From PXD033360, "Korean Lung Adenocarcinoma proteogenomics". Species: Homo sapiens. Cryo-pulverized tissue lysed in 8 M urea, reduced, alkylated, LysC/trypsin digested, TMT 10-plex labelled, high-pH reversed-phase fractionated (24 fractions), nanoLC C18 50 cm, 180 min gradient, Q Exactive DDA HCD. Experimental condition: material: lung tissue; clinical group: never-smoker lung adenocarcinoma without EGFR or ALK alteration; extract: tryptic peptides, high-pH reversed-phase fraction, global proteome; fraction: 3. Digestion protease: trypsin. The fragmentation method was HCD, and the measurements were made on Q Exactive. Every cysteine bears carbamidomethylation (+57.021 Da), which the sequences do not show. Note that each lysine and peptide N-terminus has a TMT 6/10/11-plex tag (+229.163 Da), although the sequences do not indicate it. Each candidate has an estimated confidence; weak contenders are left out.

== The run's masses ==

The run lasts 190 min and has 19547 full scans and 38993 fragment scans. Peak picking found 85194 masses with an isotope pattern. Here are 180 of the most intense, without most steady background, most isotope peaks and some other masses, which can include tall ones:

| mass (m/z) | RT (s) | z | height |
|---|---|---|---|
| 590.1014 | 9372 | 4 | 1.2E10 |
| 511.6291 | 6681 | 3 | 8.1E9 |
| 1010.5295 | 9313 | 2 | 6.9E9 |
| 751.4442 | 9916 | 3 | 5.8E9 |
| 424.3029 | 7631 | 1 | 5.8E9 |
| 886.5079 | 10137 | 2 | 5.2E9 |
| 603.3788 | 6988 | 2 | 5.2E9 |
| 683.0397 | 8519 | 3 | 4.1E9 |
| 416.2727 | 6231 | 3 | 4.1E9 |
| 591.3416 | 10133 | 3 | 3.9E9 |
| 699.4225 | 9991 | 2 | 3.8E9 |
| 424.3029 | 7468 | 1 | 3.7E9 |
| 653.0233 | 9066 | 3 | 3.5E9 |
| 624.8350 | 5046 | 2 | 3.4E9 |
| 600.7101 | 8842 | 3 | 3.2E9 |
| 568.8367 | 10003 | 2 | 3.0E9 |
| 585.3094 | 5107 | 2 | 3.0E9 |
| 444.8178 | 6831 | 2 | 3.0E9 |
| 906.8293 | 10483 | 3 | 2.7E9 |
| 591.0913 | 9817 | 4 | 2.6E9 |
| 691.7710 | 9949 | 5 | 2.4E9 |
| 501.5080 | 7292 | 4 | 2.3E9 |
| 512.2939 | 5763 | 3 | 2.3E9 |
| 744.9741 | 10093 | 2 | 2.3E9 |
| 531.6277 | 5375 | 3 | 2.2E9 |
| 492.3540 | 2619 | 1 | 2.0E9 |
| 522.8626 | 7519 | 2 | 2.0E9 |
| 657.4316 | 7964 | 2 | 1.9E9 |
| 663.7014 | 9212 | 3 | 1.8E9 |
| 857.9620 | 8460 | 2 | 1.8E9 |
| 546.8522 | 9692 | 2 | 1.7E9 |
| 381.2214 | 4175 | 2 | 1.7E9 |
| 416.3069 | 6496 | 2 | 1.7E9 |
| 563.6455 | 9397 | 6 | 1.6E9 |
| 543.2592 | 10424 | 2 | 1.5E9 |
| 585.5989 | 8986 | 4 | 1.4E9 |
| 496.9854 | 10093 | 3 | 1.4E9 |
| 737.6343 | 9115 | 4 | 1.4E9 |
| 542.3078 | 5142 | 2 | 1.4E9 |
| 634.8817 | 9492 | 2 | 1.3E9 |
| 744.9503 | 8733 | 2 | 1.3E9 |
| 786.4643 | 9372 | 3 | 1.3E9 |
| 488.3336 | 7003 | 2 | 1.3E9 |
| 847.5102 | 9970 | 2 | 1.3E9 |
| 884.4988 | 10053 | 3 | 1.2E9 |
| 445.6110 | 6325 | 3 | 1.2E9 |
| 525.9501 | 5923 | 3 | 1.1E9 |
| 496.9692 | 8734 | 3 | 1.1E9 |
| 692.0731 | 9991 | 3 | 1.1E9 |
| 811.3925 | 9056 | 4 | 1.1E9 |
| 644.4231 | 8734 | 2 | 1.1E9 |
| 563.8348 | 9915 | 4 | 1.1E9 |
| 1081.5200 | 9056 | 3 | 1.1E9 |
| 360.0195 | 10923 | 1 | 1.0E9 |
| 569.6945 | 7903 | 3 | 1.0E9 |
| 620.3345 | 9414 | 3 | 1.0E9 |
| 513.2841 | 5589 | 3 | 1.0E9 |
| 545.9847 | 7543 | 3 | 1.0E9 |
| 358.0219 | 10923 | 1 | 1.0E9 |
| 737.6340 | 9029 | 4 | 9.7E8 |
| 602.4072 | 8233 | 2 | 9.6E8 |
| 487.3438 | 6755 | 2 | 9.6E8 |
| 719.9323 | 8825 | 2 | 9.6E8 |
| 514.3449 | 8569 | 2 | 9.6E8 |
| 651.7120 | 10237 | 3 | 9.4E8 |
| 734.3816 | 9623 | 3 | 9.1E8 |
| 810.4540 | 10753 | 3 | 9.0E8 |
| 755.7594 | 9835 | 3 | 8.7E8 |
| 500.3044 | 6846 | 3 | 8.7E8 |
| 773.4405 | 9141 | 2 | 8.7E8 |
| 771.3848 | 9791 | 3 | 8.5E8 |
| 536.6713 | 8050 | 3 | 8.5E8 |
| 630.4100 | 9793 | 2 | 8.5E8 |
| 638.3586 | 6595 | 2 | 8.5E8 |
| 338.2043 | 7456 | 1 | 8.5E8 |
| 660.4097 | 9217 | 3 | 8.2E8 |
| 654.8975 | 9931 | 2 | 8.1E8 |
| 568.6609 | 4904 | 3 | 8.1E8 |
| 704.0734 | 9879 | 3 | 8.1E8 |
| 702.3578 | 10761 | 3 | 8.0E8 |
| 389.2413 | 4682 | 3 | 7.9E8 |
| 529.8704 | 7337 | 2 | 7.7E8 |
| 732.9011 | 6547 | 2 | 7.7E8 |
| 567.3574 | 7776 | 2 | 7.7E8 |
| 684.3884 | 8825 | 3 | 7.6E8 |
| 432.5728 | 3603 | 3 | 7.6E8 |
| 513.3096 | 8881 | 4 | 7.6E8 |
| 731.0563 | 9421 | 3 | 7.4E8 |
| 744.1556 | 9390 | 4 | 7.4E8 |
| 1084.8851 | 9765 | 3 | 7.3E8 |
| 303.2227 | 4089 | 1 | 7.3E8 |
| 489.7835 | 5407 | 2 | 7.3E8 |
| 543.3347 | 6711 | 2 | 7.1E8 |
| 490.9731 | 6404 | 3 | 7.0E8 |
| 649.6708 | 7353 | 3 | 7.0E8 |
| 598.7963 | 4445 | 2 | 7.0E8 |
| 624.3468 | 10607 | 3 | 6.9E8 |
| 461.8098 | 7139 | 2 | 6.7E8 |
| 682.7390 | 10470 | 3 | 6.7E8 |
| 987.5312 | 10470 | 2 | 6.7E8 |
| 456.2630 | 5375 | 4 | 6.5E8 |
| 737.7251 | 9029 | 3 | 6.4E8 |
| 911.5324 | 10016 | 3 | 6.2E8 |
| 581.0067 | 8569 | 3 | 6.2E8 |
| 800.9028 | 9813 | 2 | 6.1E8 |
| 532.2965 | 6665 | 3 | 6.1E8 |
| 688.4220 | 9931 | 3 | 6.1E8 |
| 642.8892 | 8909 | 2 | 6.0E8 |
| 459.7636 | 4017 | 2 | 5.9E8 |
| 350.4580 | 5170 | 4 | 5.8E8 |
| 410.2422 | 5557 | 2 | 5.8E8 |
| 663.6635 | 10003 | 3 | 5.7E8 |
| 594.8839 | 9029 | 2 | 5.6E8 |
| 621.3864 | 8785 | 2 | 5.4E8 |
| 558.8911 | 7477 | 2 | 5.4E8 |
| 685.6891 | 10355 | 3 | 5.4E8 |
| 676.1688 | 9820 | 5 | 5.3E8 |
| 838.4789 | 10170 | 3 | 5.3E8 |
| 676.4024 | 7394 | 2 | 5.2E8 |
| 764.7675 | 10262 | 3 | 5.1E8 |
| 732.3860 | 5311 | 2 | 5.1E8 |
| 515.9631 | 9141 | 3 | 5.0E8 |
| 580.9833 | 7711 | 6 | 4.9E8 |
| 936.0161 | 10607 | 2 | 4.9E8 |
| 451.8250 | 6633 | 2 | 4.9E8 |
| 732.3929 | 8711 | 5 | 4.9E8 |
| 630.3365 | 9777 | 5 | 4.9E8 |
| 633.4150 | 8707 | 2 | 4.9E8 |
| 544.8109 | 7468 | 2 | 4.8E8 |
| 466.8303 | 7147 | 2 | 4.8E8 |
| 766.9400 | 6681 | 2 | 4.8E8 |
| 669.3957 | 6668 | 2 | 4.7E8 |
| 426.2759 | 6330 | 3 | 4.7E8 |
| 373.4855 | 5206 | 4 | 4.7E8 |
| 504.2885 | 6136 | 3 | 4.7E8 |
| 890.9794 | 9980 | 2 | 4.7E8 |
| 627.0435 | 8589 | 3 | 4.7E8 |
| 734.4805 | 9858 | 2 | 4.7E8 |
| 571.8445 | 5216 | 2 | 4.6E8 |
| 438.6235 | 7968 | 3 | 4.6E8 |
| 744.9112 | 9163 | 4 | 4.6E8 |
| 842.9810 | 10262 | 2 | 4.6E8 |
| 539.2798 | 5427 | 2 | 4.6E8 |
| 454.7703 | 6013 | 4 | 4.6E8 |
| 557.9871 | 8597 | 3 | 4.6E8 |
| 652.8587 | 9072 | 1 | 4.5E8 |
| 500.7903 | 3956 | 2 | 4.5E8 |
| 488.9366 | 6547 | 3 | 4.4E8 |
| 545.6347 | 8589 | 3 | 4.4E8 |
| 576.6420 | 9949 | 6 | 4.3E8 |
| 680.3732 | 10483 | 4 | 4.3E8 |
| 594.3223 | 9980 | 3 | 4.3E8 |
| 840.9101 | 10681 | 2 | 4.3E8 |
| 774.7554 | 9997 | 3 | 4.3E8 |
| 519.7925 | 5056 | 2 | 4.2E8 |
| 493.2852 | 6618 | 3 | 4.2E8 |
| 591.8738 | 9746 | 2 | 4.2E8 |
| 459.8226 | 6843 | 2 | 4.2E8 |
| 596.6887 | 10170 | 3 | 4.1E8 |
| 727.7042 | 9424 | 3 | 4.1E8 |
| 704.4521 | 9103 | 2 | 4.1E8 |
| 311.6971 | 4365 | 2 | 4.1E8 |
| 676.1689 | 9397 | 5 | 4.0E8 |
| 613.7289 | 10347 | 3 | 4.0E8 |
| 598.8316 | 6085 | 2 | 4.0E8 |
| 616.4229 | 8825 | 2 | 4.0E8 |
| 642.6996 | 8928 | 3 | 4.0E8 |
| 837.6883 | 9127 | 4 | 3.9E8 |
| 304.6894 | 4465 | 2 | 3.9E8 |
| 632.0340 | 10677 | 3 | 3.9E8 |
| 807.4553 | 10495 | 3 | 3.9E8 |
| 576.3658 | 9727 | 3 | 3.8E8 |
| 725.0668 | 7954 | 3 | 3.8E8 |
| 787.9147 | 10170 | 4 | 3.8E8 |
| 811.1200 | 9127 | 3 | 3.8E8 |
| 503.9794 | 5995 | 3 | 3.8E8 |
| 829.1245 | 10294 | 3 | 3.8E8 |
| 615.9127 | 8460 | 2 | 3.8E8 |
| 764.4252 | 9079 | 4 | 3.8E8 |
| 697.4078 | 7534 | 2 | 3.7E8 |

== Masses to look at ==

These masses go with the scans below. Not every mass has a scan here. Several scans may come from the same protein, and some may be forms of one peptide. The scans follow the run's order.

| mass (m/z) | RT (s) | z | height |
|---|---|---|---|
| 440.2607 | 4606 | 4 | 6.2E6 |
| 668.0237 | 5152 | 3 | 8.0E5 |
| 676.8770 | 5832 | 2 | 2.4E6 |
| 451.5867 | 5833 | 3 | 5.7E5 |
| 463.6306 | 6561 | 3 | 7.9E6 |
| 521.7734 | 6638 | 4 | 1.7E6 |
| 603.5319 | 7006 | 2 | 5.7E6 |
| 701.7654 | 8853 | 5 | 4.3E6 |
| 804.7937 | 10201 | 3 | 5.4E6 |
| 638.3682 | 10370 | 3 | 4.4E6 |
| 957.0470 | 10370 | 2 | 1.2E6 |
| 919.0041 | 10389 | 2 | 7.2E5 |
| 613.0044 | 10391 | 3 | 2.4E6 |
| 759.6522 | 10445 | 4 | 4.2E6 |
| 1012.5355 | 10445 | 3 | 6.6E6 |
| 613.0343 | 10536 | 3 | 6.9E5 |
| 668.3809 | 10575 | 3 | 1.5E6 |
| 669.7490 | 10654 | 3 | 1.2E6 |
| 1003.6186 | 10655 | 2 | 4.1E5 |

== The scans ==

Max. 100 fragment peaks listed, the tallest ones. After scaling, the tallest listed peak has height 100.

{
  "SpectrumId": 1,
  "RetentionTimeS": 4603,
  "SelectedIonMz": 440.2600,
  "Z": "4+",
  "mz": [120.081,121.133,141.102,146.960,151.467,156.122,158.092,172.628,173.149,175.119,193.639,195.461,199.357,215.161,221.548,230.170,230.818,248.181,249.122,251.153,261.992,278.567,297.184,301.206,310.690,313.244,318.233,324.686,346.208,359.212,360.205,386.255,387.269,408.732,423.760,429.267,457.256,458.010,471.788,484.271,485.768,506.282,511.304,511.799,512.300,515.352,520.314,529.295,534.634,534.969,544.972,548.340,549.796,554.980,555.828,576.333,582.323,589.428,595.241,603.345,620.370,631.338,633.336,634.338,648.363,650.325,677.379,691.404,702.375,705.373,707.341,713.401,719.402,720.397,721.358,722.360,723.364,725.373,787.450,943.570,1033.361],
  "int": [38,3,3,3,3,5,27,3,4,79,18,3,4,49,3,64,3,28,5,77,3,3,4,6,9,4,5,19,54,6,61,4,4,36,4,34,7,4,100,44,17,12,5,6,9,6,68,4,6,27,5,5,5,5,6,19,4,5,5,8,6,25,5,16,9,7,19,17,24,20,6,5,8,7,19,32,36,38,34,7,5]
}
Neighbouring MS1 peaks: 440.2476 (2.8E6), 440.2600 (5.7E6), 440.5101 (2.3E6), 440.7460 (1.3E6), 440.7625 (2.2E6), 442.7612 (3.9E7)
Candidate sequences:
- RDFAPPGQQKR [confident, 99%]
Source protein: Voltage-gated monoatomic cation channel TMEM109 (TMEM109, Q9BVC6)
Identified fragments: 471.788 -> y6++ | 175.119 -> y1 | 251.153 -> b2++ | 520.314 -> y7++ | 230.170 -> whole tag | 360.205 -> b4++ | 484.271 -> b2-NH3 | 120.081 -> immonium F | 408.732 -> b5++ | 158.092 -> y1-NH3 | 631.338 -> b3-NH3 | 702.375 -> b4-NH3 | 324.686 -> b3++ | 193.639 -> b1++ | 691.404 -> a4 | 485.768 -> b7++ | 648.363 -> b3 | 719.402 -> b4 | 457.256 -> b6++ | 511.799 -> y7-NH3++ | 555.828 -> y8++ | 515.352 -> y2-NH3 | 620.370 -> a3 | 549.796 -> b8++

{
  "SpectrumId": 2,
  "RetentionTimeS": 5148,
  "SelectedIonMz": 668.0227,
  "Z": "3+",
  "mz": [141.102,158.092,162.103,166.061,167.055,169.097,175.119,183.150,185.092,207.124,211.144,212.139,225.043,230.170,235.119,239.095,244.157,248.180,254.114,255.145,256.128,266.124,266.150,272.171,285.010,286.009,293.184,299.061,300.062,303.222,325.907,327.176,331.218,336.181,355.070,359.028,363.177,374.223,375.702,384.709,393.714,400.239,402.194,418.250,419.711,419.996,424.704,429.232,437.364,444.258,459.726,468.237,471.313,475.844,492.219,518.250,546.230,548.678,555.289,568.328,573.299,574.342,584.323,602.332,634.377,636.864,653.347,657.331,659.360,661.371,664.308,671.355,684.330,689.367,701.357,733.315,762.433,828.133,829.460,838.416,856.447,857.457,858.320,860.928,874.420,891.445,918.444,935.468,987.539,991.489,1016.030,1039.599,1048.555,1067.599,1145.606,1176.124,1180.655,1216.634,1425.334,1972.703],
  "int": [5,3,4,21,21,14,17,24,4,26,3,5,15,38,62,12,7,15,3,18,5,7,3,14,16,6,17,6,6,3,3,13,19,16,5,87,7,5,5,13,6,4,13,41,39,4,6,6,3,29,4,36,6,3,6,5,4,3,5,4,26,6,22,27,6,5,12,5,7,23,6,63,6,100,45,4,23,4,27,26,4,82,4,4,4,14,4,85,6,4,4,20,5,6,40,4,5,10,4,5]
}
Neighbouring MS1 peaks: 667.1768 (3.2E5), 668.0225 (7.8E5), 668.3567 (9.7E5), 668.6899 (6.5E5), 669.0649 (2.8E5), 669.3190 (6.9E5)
Candidate sequences:
- TSPSSPAPLPHQEATPR [confident, 99%]
Source protein: Anion exchange protein 2 (SLC4A2, P04920)
Identified fragments: 689.367 -> b5 | 935.468 -> y8 | 857.457 -> b7 | 671.355 -> b5-H2O | 235.119 -> internal PH | 701.357 -> y6 | 418.250 -> b2 | 1145.606 -> y10 | 419.711 -> y7++ | 230.170 -> whole tag | 468.237 -> y8++ | 444.258 -> y4 | 829.460 -> a7 | 602.332 -> b4 | 207.124 -> internal PH-CO | 573.299 -> y5 | 838.416 -> y7 | 183.150 -> internal PL-CO | 661.371 -> a5 | 584.323 -> b4-H2O | 1039.599 -> a9 | 331.218 -> b1 | 255.145 -> y2-NH3 | 175.119 -> y1 | 169.097 -> internal PA | 272.171 -> y2 | 1216.634 -> y11 | 363.177 -> internal PHQ | 266.124 -> internal HQ | 1067.599 -> b9 | 664.308 -> internal PHQEAT | 574.342 -> a4 | 684.330 -> y6-NH3 | 492.219 -> internal PHQE | 1048.555 -> y9 | 141.102 -> internal PA-CO | 555.289 -> y5-H2O | 256.128 -> internal SPA | 459.726 -> y8-NH3++ | 918.444 -> y8-NH3 | 185.092 -> internal SP | 400.239 -> b2-H2O | 211.144 -> internal PL | 266.150 -> internal PAP | 303.222 -> a1 | 158.092 -> y1-NH3

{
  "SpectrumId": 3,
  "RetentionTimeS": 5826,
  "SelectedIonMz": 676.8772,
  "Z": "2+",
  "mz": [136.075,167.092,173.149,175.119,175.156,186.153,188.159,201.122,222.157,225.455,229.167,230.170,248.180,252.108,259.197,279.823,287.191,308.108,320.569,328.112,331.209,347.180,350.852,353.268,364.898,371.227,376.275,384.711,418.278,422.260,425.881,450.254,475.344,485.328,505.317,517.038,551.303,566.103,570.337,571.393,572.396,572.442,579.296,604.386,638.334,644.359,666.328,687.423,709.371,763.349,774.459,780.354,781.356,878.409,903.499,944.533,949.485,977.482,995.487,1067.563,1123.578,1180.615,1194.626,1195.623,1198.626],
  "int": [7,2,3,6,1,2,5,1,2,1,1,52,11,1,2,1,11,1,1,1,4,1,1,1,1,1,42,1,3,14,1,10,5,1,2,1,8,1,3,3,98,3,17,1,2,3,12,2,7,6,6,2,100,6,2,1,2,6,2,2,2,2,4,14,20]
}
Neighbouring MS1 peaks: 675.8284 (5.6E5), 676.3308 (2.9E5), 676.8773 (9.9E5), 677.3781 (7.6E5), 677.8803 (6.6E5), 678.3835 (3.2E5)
Candidate sequences:
- GYESDPVK [confident, 99%]
Source protein: DNA topoisomerase 2-beta (TOP2B, Q02880)
Identified fragments: 781.356 -> b5 | 572.396 -> y3 | 230.170 -> whole tag | 376.275 -> y1 | 579.296 -> b3 | 422.260 -> a2 | 666.328 -> b4 | 287.191 -> b1 | 450.254 -> b2 | 551.303 -> a3 | 136.075 -> immonium Y | 977.482 -> b7 | 774.459 -> y5 | 878.409 -> b6 | 763.349 -> b5-H2O | 475.344 -> y2 | 949.485 -> a7 | 638.334 -> a4 | 259.197 -> a1 | 903.499 -> y6 | 687.423 -> y4

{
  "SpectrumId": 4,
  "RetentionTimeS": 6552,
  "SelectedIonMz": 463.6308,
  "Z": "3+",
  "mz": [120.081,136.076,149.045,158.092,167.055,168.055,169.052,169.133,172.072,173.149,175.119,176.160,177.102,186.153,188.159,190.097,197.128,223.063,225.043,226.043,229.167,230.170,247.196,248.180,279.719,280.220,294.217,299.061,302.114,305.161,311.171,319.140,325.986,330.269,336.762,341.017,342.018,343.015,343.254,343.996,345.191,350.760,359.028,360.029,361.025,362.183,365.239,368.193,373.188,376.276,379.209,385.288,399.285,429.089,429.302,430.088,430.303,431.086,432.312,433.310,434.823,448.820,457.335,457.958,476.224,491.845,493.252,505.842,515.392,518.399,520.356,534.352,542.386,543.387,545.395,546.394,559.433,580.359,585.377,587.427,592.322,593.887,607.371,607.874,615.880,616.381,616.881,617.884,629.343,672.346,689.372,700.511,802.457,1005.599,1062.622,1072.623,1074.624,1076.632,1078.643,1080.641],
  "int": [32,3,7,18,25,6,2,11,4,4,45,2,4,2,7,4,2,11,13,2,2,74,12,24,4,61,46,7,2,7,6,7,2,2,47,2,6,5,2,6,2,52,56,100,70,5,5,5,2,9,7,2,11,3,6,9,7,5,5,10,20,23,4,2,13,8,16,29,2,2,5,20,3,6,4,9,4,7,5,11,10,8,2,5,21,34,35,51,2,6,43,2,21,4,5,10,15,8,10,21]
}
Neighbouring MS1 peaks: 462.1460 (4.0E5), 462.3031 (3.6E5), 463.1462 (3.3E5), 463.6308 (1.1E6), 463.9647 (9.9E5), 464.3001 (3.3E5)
Candidate sequences:
- KLPVNGFR [confident, 99%]
Source protein: DNA topoisomerase 2-beta (TOP2B, Q02880)
Identified fragments: 230.170 -> whole tag | 350.760 -> b2++ | 294.217 -> b1++ | 175.119 -> y1 | 689.372 -> y6 | 120.081 -> immonium F | 505.842 -> b5++ | 448.820 -> b4++ | 802.457 -> y7 | 534.352 -> b6++ | 158.092 -> y1-NH3 | 493.252 -> y4 | 476.224 -> y4-NH3 | 399.285 -> b3++ | 587.427 -> b1 | 592.322 -> y5 | 379.209 -> y3 | 305.161 -> y2-NH3 | 319.140 -> internal NGF | 672.346 -> y6-NH3 | 311.171 -> internal PVN | 368.193 -> internal PVNG | 362.183 -> y3-NH3 | 559.433 -> a1 | 457.958 -> precursor-NH3+++ | 700.511 -> b2 | 345.191 -> y6++

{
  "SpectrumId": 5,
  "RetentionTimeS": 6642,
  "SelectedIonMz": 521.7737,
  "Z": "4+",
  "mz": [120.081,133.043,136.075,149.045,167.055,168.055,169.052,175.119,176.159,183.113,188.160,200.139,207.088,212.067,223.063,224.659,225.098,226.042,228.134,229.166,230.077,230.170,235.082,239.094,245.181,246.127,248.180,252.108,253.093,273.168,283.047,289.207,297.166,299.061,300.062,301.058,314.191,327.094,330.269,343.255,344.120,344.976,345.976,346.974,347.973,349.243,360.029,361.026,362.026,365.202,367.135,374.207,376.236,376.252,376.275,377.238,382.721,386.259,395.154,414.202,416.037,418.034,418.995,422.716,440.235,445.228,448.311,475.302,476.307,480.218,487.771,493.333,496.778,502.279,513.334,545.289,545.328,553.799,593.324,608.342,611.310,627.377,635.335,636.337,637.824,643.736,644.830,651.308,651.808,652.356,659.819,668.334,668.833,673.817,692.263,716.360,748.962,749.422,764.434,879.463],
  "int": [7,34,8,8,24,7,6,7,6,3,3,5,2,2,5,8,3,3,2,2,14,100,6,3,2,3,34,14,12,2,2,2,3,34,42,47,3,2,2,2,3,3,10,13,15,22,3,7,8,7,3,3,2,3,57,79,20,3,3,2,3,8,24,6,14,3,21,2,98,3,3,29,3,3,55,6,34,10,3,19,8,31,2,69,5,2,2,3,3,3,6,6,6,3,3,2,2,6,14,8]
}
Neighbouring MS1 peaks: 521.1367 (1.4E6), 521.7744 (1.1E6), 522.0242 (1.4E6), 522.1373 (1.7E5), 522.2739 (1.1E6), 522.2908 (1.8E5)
Candidate sequences:
- FVCLNDNIDHNHK [confident, 99%]
Source protein: N-acetylglucosamine-1-phosphotransferase subunits alpha/beta (GNPTAB, Q3T906)
Identified fragments: 230.170 -> whole tag | 476.307 -> b2 | 377.238 -> b1 | 636.337 -> b3 | 376.275 -> y1 | 513.334 -> y2 | 133.043 -> immonium C(cam) | 627.377 -> y3 | 349.243 -> a1 | 448.311 -> a2 | 382.721 -> y4++ | 608.342 -> a3 | 440.235 -> y5++ | 764.434 -> y4 | 230.077 -> internal ND | 252.108 -> internal HN | 253.093 -> internal DH | 553.799 -> y7++ | 879.463 -> y5 | 611.310 -> y8++ | 120.081 -> immonium F | 749.422 -> b4 | 668.833 -> y9++ M+1 | 545.289 -> y7-NH3++ | 659.819 -> y9-NH3++ | 668.334 -> y9++ | 200.139 -> internal LN-CO | 487.771 -> y6-H2O++ | 344.120 -> internal NDN | 496.778 -> y6++ | 314.191 -> y3++ | 374.207 -> y4-NH3++ | 480.218 -> internal NIDH | 367.135 -> internal DHN | 225.098 -> internal DH-CO | 716.360 -> y10-NH3++ | 228.134 -> internal LN

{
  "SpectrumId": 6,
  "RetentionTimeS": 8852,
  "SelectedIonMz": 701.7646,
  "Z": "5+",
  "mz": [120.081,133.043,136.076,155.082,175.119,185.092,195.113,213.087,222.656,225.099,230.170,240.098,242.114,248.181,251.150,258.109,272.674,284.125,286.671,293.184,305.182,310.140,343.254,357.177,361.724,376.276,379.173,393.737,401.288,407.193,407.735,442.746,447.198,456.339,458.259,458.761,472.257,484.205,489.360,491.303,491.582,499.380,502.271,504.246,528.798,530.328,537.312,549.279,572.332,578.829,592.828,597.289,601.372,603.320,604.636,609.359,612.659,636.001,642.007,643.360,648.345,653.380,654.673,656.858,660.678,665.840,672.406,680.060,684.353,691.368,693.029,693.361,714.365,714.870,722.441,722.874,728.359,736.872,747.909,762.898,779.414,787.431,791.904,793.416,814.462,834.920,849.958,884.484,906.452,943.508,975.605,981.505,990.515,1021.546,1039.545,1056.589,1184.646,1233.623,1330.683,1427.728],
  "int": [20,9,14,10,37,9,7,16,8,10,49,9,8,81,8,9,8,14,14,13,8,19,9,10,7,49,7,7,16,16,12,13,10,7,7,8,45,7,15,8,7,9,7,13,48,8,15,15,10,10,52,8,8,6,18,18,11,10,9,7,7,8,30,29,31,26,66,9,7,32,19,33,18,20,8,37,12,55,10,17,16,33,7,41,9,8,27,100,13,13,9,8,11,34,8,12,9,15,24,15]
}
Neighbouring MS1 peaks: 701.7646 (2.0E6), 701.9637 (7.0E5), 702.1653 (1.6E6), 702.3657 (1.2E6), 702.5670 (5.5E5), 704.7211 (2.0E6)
Candidate sequences:
- RGEIEELQQCLLHSGPPPPDHPDAAEILR picked at isotope +1 [confident, 99%]
Source protein: CAP-Gly domain-containing linker protein 2 (CLIP2, Q9UDT6)
Identified fragments: 884.484 -> y8 | 672.406 -> y6 | 736.872 -> b10++ | 592.828 -> b8++ | 230.170 -> whole tag | 528.798 -> b7++ | 472.257 -> b6++ | 793.416 -> b11++ | 175.119 -> y1 | 1021.546 -> y9 | 693.361 -> b16+++ M+1 | 787.431 -> y7 | 660.678 -> b15+++ | 656.858 -> b9++ | 849.958 -> b12++ | 665.840 -> y12++ | 1330.683 -> y12 | 714.870 -> y13++ M+1 | 693.029 -> b16+++ | 310.140 -> internal PPD | 714.365 -> y13++ | 762.898 -> y14++ | 401.288 -> y3 | 213.087 -> internal PD | 407.193 -> internal PPPD | 1427.728 -> y13 | 1233.623 -> y11 | 286.671 -> b3++ | 284.125 -> internal PDA | 504.246 -> internal PPPPD | 442.746 -> y8++ | 943.508 -> b6 | 1056.589 -> b7 | 407.735 -> b5++ | 728.359 -> b10-NH3++ | 612.659 -> b13+++ | 990.515 -> b15++ | 447.198 -> internal PPDH | 225.099 -> internal HS | 155.082 -> internal GP | 572.332 -> b3 | 814.462 -> b5 | 133.043 -> immonium C(cam) | 185.092 -> internal PD-CO | 1184.646 -> b8 | 258.109 -> internal DAA | 834.920 -> y16++ | 530.328 -> y4 | 251.150 -> internal LH | 601.372 -> y5 | 597.289 -> internal PDAAEI | 981.505 -> b15-H2O++ | 242.114 -> internal SGP | 648.345 -> b9-NH3++ | 379.173 -> internal HSGP | 195.113 -> internal PP | 502.271 -> y9-H2O++ | 484.205 -> internal PDAAE

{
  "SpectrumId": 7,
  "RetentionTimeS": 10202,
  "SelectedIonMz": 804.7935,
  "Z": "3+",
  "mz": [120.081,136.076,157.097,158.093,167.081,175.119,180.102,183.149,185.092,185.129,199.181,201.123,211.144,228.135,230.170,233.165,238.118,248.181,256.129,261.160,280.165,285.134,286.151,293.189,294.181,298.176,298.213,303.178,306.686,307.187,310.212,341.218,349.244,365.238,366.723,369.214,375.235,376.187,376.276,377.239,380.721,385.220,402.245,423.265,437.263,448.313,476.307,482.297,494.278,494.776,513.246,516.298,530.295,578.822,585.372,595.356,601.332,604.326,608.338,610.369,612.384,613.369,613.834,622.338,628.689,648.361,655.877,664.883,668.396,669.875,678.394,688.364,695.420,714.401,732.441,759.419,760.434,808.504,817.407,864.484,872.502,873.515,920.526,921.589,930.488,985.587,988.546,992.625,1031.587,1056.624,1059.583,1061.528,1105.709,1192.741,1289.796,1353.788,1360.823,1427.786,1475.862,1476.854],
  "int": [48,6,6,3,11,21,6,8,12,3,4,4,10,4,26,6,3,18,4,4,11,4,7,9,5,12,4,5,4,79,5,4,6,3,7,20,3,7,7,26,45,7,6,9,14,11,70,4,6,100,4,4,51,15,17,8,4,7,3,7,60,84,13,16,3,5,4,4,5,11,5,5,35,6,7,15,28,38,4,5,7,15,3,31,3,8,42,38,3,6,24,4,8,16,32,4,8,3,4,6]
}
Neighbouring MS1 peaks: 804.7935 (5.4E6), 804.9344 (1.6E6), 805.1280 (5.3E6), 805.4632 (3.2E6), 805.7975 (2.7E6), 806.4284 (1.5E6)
Candidate sequences:
- FVHFIDAPSLALIM[+15.9949]PIVQR [confident, 99%]
Source protein: Stalled ribosome sensor GCN1 (GCN1, Q92616)
Identified fragments: 494.776 -> b6++ | 613.369 -> b3 | 307.187 -> b3++ | 476.307 -> b2 | 612.384 -> y5 | 530.295 -> b7++ | 120.081 -> immonium F | 380.721 -> b4++ | 988.546 -> b6 | 808.504 -> y7-CH4SO | 992.625 -> y9-CH4SO | 695.420 -> y6-CH4SO | 1289.796 -> y12-CH4SO | 921.589 -> y8-CH4SO | 760.434 -> b4 | 230.170 -> whole tag | 377.239 -> b1 | 1059.583 -> b7 | 175.119 -> y1 | 369.214 -> internal APSL | 585.372 -> a3 | 622.338 -> b9++ | 1192.741 -> y11-CH4SO | 578.822 -> b8++ | 759.419 -> y6 | 873.515 -> b5 | 437.263 -> b5++ | 298.176 -> internal PSL | 185.092 -> internal PS | 280.165 -> internal PSL-H2O | 669.875 -> b10-H2O++ | 167.081 -> internal PS-H2O | 448.313 -> a2 | 211.144 -> internal PI | 1360.823 -> y13-CH4SO | 183.149 -> internal PI-CO | 1105.709 -> y10-CH4SO | 595.356 -> b3-H2O | 985.587 -> y8 | 872.502 -> y7 | 732.441 -> a4 | 376.187 -> internal FID | 286.151 -> y2-NH3 | 385.220 -> y3-NH3 | 157.097 -> internal PS-CO | 1056.624 -> y9 | 1476.854 -> y14-CH4SO M+1 | 402.245 -> y3 | 349.244 -> a1 | 714.401 -> b11++ | 233.165 -> internal FI-CO | 310.212 -> internal PIV | 668.396 -> y12-H2O++ | 303.178 -> y2 | 482.297 -> internal PSLAL | 341.218 -> internal IVQ | 256.129 -> internal APS | 513.246 -> internal HFID | 261.160 -> internal FI | 1475.862 -> y14-CH4SO | 1353.788 -> y12 | 285.134 -> internal HF | 228.135 -> internal VQ | 201.123 -> internal SL | 298.213 -> internal LAL | 185.129 -> internal LA | 158.093 -> y1-NH3 | 1427.786 -> b11 | 238.118 -> internal APS-H2O | 1031.587 -> a7

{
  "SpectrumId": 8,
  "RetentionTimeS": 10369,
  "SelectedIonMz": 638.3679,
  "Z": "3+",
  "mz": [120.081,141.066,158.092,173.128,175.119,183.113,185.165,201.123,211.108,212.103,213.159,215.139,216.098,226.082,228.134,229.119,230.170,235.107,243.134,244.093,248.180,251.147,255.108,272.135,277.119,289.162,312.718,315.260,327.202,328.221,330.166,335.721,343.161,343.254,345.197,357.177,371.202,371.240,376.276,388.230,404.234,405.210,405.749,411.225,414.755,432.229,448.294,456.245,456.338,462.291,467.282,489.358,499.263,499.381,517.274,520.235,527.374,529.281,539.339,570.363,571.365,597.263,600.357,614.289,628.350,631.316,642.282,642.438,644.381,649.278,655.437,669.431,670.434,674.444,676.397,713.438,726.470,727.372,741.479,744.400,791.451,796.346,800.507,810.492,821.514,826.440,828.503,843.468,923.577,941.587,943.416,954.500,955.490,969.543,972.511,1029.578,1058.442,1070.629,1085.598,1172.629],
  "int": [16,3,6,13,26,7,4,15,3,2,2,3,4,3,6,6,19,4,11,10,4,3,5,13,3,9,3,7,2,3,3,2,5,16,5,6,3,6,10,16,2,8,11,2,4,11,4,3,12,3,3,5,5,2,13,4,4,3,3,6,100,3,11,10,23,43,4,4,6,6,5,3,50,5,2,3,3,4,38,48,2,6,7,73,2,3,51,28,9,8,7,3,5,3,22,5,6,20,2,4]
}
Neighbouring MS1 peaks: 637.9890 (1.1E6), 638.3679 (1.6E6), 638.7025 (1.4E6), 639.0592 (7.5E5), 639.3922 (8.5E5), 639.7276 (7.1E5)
Candidate sequences:
- ILDVASLEVLNEVNR [confident, 99%]
Source protein: Stalled ribosome sensor GCN1 (GCN1, Q92616)
Identified fragments: 571.365 -> b3 | 810.492 -> b6-H2O | 828.503 -> b6 | 670.434 -> b4 | 744.400 -> y6 | 631.316 -> y5 | 843.468 -> y7 | 175.119 -> y1 | 972.511 -> y8 | 1070.629 -> b8 | 230.170 -> whole tag | 388.230 -> y3 | 343.254 -> b1 | 201.123 -> internal SL | 517.274 -> y4 | 272.135 -> y2-NH3 | 173.128 -> internal SL-CO | 456.338 -> b2 | 243.134 -> internal LE | 614.289 -> y5-NH3 | 244.093 -> internal NE | 923.577 -> b7-H2O | 289.162 -> y2 | 941.587 -> b7 | 183.113 -> internal SL-H2O | 315.260 -> a1 | 800.507 -> a6 | 357.177 -> internal LNE | 228.134 -> internal LN | 229.119 -> internal LD | 158.092 -> y1-NH3 | 499.263 -> y4-H2O | 955.490 -> y8-NH3 | 343.161 -> internal NEV | 642.438 -> a4 | 727.372 -> y6-NH3 | 1172.629 -> y10 | 185.165 -> internal VL-CO | 216.098 -> internal NE-CO | 330.166 -> internal SLE | 456.245 -> internal EVLN | 826.440 -> y7-NH3 | 215.139 -> internal LE-CO | 954.500 -> y8-H2O | 226.082 -> internal NE-H2O | 371.202 -> y3-NH3 | 327.202 -> internal VLN | 213.159 -> internal VL | 1085.598 -> y9
Another precursor seems to contribute: ILAQATSDLVNAIK, charge 3, m/z 639.06; its peaks: 376.276 -> y1 | 489.358 -> y2 | 527.374 -> b3 | 655.437 -> b4 | 674.444 -> y4 | 726.470 -> b5 | 1029.578 -> b8

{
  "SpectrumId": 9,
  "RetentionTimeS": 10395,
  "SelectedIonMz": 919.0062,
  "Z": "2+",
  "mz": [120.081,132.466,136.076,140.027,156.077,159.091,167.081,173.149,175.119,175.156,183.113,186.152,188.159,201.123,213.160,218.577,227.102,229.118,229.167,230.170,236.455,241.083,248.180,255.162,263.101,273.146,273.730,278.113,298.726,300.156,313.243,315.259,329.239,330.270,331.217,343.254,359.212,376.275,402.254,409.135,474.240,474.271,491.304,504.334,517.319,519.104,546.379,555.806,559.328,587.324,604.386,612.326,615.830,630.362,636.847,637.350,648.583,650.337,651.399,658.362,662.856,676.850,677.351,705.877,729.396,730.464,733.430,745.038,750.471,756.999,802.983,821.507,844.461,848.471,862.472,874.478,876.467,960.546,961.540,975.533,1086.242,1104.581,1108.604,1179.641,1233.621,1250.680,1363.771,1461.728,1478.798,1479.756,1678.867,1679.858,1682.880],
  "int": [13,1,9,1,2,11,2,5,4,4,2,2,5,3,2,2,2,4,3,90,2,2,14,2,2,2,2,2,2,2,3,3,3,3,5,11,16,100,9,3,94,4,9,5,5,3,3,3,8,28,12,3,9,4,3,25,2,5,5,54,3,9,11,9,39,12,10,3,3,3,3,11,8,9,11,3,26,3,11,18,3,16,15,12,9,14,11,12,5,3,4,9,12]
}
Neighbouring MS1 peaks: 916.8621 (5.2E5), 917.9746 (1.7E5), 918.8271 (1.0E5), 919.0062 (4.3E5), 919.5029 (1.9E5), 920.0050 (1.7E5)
Candidate sequences:
- EDLAAFVEELDK [confident, 99%]
Source protein: DNA topoisomerase 2-beta (TOP2B, Q02880)
Identified fragments: 376.275 -> y1 | 474.240 -> b2 | 230.170 -> whole tag | 658.362 -> b4 | 729.396 -> b5 | 587.324 -> b3 | 876.467 -> b6 | 975.533 -> b7 | 1104.581 -> b8 | 359.212 -> b1 | 1108.604 -> y7 | 1250.680 -> y9 | 120.081 -> immonium F | 1179.641 -> y8 | 604.386 -> y3 | 1461.728 -> b11 | 1363.771 -> y10 | 862.472 -> y5 | 961.540 -> y6 | 733.430 -> y4 | 1233.621 -> b9 | 848.471 -> a6 | 491.304 -> y2 | 844.461 -> y5-H2O | 559.328 -> a3 | 331.217 -> a1 | 1478.798 -> y11 | 229.118 -> internal DL | 474.271 -> y2-NH3 | 630.362 -> a4 | 201.123 -> internal DL-CO | 300.156 -> internal DLA

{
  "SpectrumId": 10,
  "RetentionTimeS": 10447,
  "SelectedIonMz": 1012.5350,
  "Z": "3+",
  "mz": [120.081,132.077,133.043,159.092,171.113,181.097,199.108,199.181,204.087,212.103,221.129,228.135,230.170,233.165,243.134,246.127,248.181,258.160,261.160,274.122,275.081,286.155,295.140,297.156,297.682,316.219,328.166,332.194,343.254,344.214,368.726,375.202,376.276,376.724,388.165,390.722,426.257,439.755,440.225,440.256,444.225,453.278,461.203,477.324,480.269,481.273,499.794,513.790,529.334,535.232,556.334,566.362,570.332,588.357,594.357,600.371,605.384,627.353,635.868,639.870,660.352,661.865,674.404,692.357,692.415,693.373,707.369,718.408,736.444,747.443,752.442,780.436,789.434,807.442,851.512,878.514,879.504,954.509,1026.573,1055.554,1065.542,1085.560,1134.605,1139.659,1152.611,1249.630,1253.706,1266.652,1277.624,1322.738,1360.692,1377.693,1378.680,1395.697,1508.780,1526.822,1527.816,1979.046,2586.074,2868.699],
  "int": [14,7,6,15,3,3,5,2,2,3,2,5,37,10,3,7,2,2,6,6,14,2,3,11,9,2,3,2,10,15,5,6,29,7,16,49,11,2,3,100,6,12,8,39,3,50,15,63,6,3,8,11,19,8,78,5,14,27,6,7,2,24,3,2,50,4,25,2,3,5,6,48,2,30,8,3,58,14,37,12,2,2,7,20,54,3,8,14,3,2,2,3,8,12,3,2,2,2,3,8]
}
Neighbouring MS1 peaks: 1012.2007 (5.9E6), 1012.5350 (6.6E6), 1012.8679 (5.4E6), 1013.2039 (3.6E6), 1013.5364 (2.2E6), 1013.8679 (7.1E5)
Candidate sequences:
- NHIWVFINCLIENPTFDSQTK picked at isotope +1 [confident, 99%]
Source protein: DNA topoisomerase 2-beta (TOP2B, Q02880)
Identified fragments: 440.256 -> b5++ | 594.357 -> b3 | 513.790 -> b6++ | 879.504 -> b5 | 1152.611 -> y8 | 481.273 -> b2 | 692.415 -> y4 | 390.722 -> b4++ | 780.436 -> b4 | 477.324 -> y2 | 230.170 -> whole tag | 1026.573 -> b6 | 807.442 -> y5 | 376.276 -> y1 | 627.353 -> b8++ | 707.369 -> b9++ | 1139.659 -> b7 | 570.332 -> b7++ | 388.165 -> internal INC | 159.092 -> immonium W | 344.214 -> b1 | 954.509 -> y6 | 120.081 -> immonium F | 605.384 -> y3 | 1266.652 -> y9 | 275.081 -> internal NC | 1055.554 -> y7 | 1395.697 -> y10 | 453.278 -> a2 | 566.362 -> a3 | 233.165 -> internal FI-CO | 297.682 -> b3++ | 1253.706 -> b8 | 461.203 -> internal PTFD | 851.512 -> a5 | 588.357 -> y3-NH3 | 1378.680 -> y10-NH3 | 246.127 -> internal CL-CO | 1134.605 -> y8-H2O | 375.202 -> internal FIN | 261.160 -> internal FI | 274.122 -> internal CL | 133.043 -> immonium C(cam) | 752.442 -> a4 | 199.108 -> internal PT | 228.135 -> internal IN | 243.134 -> internal IE | 181.097 -> internal PT-H2O | 1249.630 -> y9-NH3 | 171.113 -> internal PT-CO | 1508.780 -> y11 | 212.103 -> internal NP | 535.232 -> internal FINC | 674.404 -> y4-H2O | 1377.693 -> y10-H2O | 258.160 -> internal WV-CO | 1527.816 -> b10 M+1 | 286.155 -> internal WV | 316.219 -> a1 | 789.434 -> y5-H2O | 1526.822 -> b10

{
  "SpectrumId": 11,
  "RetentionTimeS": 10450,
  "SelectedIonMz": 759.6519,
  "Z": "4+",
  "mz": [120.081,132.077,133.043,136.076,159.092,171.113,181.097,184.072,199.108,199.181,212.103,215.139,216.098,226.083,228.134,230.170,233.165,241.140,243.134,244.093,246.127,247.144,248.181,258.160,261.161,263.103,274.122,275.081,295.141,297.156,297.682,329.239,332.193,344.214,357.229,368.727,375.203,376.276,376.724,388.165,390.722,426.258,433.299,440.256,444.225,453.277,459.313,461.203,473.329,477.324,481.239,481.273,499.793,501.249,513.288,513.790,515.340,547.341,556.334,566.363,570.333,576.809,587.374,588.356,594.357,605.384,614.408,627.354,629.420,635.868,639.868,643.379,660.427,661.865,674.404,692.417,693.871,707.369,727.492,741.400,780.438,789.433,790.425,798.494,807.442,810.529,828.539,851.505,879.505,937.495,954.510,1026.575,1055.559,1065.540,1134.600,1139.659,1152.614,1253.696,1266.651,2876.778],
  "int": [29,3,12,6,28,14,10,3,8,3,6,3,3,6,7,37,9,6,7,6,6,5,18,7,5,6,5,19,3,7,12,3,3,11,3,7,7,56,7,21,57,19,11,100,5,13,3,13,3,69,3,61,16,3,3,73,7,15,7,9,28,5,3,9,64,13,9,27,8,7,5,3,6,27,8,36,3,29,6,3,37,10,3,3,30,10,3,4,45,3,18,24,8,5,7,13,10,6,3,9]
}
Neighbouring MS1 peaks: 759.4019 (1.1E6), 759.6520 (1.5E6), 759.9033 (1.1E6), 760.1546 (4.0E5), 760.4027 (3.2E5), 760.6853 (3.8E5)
Candidate sequences:
- NHIWVFINCLIENPTFDSQTK picked at isotope +1 [confident, 99%]
Source protein: DNA topoisomerase 2-beta (TOP2B, Q02880)
Identified fragments: 440.256 -> b5++ | 513.790 -> b6++ | 477.324 -> y2 | 594.357 -> b3 | 481.273 -> b2 | 390.722 -> b4++ | 376.276 -> y1 | 879.505 -> b5 | 230.170 -> whole tag | 780.438 -> b4 | 692.417 -> y4 | 807.442 -> y5 | 707.369 -> b9++ | 120.081 -> immonium F | 159.092 -> immonium W | 570.333 -> b7++ | 627.354 -> b8++ | 1026.575 -> b6 | 388.165 -> internal INC | 275.081 -> internal NC | 954.510 -> y6 | 171.113 -> internal PT-CO | 605.384 -> y3 | 1139.659 -> b7 | 453.277 -> a2 | 461.203 -> internal PTFD | 297.682 -> b3++ | 133.043 -> immonium C(cam) | 344.214 -> b1 | 1152.614 -> y8 | 181.097 -> internal PT-H2O | 789.433 -> y5-H2O | 233.165 -> internal FI-CO | 566.363 -> a3 | 588.356 -> y3-NH3 | 199.108 -> internal PT | 1055.559 -> y7 | 674.404 -> y4-H2O | 243.134 -> internal IE | 1134.600 -> y8-H2O | 375.203 -> internal FIN | 228.134 -> internal IN | 246.127 -> internal CL-CO | 1253.696 -> b8 | 244.093 -> internal EN | 241.140 -> b2++ | 212.103 -> internal NP | 226.083 -> internal EN-H2O | 263.103 -> internal FD | 247.144 -> internal VF | 274.122 -> internal CL | 261.161 -> internal FI | 576.809 -> y8++ | 851.505 -> a5 | 459.313 -> y2-H2O | 1266.651 -> y9 | 216.098 -> internal SQ | 501.249 -> internal INCL | 215.139 -> internal IE-CO | 587.374 -> y3-H2O

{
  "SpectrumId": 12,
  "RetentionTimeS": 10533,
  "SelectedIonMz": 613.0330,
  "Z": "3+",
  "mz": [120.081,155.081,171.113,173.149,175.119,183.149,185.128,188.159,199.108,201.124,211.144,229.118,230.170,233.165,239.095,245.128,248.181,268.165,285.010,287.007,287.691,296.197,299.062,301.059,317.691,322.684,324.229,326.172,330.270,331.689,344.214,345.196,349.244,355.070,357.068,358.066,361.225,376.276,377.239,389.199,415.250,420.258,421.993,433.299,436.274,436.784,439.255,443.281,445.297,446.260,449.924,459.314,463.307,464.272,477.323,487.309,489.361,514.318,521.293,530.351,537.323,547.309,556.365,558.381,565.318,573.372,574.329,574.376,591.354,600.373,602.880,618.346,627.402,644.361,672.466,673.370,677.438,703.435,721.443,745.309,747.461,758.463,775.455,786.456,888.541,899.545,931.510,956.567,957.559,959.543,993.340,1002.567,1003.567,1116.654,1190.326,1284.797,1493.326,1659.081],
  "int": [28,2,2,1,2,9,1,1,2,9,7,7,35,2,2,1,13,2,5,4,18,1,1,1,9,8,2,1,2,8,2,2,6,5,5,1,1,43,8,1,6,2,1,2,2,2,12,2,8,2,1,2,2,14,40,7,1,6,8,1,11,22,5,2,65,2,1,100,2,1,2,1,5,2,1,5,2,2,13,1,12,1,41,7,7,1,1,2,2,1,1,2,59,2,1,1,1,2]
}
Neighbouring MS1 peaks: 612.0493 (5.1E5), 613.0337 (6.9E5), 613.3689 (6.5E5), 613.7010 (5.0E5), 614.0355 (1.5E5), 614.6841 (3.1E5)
Candidate sequences:
- FSTPILDLFPTK [confident, 99%]
Source protein: Zinc finger protein Rlf (RLF, Q13129)
Identified fragments: 574.376 -> y3 | 565.318 -> b3 | 1003.567 -> b7 | 376.276 -> y1 | 775.455 -> b5 | 477.323 -> y2 | 230.170 -> whole tag | 120.081 -> immonium F | 547.309 -> b3-H2O | 287.691 -> y3++ | 464.272 -> b2 | 721.443 -> y4 | 747.461 -> a5 | 439.255 -> internal PILD | 537.323 -> a3 | 183.149 -> internal PI-CO | 201.124 -> internal LD-CO | 377.239 -> b1 | 211.144 -> internal PI | 229.118 -> internal LD | 888.541 -> b6 | 349.244 -> a1 | 556.365 -> y3-H2O | 171.113 -> internal TP-CO | 644.361 -> b4-H2O | 1116.654 -> b8 | 703.435 -> y4-H2O | 436.274 -> a2 | 446.260 -> b2-H2O | 199.108 -> internal TP | 459.314 -> y2-H2O | 324.229 -> internal PIL | 245.128 -> internal FP | 361.225 -> y4++

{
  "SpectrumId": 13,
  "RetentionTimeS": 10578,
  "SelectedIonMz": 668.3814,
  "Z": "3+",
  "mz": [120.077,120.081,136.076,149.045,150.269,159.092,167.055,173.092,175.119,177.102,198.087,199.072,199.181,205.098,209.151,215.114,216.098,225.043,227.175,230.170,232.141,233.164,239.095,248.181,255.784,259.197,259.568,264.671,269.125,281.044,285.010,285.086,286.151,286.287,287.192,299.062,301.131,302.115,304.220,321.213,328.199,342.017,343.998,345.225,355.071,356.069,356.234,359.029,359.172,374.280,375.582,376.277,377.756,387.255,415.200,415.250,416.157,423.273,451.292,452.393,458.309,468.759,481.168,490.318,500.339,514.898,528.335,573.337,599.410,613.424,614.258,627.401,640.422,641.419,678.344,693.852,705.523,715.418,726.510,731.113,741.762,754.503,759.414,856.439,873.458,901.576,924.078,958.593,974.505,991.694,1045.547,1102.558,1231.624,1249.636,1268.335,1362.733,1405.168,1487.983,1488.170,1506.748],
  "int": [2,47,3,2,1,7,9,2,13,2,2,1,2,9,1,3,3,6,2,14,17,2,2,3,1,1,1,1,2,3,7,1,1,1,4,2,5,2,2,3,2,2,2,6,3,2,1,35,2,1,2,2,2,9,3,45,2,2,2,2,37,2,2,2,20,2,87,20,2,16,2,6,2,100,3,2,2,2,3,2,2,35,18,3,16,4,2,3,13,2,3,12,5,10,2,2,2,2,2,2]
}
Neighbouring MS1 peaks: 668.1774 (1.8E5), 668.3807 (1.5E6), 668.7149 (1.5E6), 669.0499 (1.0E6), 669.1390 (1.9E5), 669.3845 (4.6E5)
Candidate sequences:
- GQLLIFGATNWDLIGR [confident, 99%]
Source protein: Protein RCC2 (RCC2, Q9P258)
Identified fragments: 641.419 -> b4 | 528.335 -> b3 | 120.081 -> immonium F | 415.250 -> b2 | 458.309 -> y4 | 754.503 -> b5 | 500.339 -> a3 | 573.337 -> y5 | 759.414 -> y6 | 232.141 -> y2 | 873.458 -> y7 | 613.424 -> a4 | 230.170 -> whole tag | 974.505 -> y8 | 175.119 -> y1 | 1102.558 -> y10 | 1249.636 -> y11 | 205.098 -> internal FG | 387.255 -> a2 | 159.092 -> immonium W | 345.225 -> y3 | 301.131 -> internal NW | 1231.624 -> y11-H2O | 901.576 -> b6 | 287.192 -> b1 | 215.114 -> y2-NH3 | 726.510 -> a5 | 856.439 -> y7-NH3 | 1045.547 -> y9 | 216.098 -> internal TN | 415.200 -> internal WDL | 958.593 -> b7 | 199.181 -> internal LL-CO | 198.087 -> internal TN-H2O | 416.157 -> internal NWD | 227.175 -> internal LL | 177.102 -> internal FG-CO | 173.092 -> internal AT | 302.115 -> internal WD | 328.199 -> y3-NH3 | 259.197 -> a1

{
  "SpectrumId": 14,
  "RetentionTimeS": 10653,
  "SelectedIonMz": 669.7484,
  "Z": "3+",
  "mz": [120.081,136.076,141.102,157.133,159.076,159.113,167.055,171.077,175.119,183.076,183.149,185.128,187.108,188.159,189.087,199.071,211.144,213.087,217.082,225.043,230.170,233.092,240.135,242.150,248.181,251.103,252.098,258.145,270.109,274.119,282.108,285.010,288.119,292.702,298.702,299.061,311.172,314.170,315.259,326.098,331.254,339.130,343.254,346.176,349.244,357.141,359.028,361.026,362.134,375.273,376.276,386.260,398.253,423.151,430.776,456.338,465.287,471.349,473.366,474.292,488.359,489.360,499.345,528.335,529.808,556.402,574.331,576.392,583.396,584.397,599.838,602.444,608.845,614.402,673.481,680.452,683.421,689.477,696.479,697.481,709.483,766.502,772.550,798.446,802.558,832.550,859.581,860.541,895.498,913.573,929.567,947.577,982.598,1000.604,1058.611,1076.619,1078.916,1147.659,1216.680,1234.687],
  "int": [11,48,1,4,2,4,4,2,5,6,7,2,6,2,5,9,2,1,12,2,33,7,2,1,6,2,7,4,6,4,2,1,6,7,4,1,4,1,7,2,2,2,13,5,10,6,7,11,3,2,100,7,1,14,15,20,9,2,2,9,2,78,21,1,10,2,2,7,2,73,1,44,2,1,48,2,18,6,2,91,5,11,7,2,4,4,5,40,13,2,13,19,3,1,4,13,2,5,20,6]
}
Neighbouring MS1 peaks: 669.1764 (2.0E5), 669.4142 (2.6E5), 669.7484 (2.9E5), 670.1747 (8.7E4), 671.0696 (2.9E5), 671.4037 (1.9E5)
Candidate sequences:
- LLQLYSEASVALLK picked at isotope +1 [confident, 99%]
Source protein: N-acetylglucosamine-1-phosphotransferase subunits alpha/beta (GNPTAB, Q3T906)
Identified fragments: 376.276 -> y1 | 697.481 -> b4 | 489.360 -> y2 | 584.397 -> b3 | 136.076 -> immonium Y | 673.481 -> y4 | 602.444 -> y3 | 860.541 -> b5 | 230.170 -> whole tag | 1216.680 -> b9-H2O | 456.338 -> b2 | 947.577 -> b6 | 929.567 -> b6-H2O | 343.254 -> b1 | 1076.619 -> b7 | 217.082 -> internal SE | 199.071 -> internal SE-H2O | 233.092 -> internal YS-H2O | 315.259 -> a1 | 772.550 -> y5 | 270.109 -> internal SEA-H2O | 288.119 -> internal SEA | 187.108 -> internal SV | 1234.687 -> b9 | 1147.659 -> b8 | 859.581 -> y6 | 189.087 -> internal SE-CO | 1058.611 -> b7-H2O | 159.113 -> internal SV-CO | 157.133 -> internal AL-CO | 832.550 -> a5 | 258.145 -> internal ASV | 240.135 -> internal ASV-H2O | 159.076 -> internal AS | 185.128 -> internal AL | 251.103 -> internal YS | 556.402 -> a3 | 471.349 -> y2-H2O | 680.452 -> b4-NH3 | 242.150 -> internal LQ

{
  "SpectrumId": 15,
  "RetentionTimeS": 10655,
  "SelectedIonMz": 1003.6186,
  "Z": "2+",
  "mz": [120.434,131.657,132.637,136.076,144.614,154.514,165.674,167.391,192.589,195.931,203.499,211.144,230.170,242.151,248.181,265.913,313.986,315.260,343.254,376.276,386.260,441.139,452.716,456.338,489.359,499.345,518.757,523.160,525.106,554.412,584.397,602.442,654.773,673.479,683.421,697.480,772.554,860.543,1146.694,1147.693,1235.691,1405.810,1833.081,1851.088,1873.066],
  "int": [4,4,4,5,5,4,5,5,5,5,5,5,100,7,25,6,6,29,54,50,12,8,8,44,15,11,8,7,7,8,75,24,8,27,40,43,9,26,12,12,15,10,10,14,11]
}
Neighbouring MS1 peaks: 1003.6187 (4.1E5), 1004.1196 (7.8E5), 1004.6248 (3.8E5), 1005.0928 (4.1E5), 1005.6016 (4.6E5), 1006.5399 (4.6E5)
Candidate sequences:
- LLQLYSEASVALLK [confident, 99%]
Source protein: N-acetylglucosamine-1-phosphotransferase subunits alpha/beta (GNPTAB, Q3T906)
Identified fragments: 230.170 -> whole tag | 584.397 -> b3 | 343.254 -> b1 | 376.276 -> y1 | 456.338 -> b2 | 697.480 -> b4 | 315.260 -> a1 | 673.479 -> y4 | 860.543 -> b5 | 602.442 -> y3 | 489.359 -> y2 | 1147.693 -> y9 M+1 | 1146.694 -> y9 | 1405.810 -> y11-NH3 | 772.554 -> y5 | 242.151 -> internal LQ | 136.076 -> immonium Y

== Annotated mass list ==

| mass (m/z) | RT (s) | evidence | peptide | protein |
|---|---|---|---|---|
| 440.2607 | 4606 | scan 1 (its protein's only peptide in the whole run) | RDFAPPGQQKR | TMEM109 (rests on one peptide) |
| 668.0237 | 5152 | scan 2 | TSPSSPAPLPHQEATPR | SLC4A2 |
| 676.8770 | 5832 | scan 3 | GYESDPVK | TOP2B |
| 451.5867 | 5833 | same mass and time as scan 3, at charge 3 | GYESDPVK | TOP2B |
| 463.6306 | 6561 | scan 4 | KLPVNGFR | TOP2B |
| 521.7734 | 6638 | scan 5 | FVCLNDNIDHNHK | GNPTAB |
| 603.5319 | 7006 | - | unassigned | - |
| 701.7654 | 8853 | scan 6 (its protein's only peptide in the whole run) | RGEIEELQQCLLHSGPPPPDHPDAAEILR picked at isotope +1 | CLIP2 (rests on one peptide) |
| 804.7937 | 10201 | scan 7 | FVHFIDAPSLALIM[+15.9949]PIVQR | GCN1 |
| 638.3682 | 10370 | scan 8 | ILDVASLEVLNEVNR | GCN1 |
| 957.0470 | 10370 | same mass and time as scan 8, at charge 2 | ILDVASLEVLNEVNR | GCN1 |
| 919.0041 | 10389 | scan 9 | EDLAAFVEELDK | TOP2B |
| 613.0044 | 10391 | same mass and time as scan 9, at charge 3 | EDLAAFVEELDK | TOP2B |
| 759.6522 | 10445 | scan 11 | NHIWVFINCLIENPTFDSQTK picked at isotope +1 | TOP2B |
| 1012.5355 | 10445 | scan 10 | NHIWVFINCLIENPTFDSQTK picked at isotope +1 | TOP2B |
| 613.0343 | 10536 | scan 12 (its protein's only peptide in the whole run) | FSTPILDLFPTK | RLF (rests on one peptide) |
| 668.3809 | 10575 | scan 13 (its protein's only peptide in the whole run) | GQLLIFGATNWDLIGR | RCC2 (rests on one peptide) |
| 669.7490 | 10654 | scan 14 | LLQLYSEASVALLK picked at isotope +1 | GNPTAB |
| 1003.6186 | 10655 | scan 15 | LLQLYSEASVALLK | GNPTAB |

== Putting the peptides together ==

- Scans 3, 4, 9, 10 and 11: 4 peptides of DNA topoisomerase 2-beta (TOP2B, Q02880). These scans cover residues 282-289, 379-399, 1102-1109 and 1187-1198 of its 1626 residues.
- Scans 5, 14 and 15: 2 peptides of N-acetylglucosamine-1-phosphotransferase subunits alpha/beta (GNPTAB, Q3T906). These scans cover residues 257-270 and 1147-1159 of its 1256 residues.
- Scans 7 and 8: 2 peptides of Stalled ribosome sensor GCN1 (GCN1, Q92616). These scans cover residues 1604-1622 and 2635-2649 of its 2671 residues.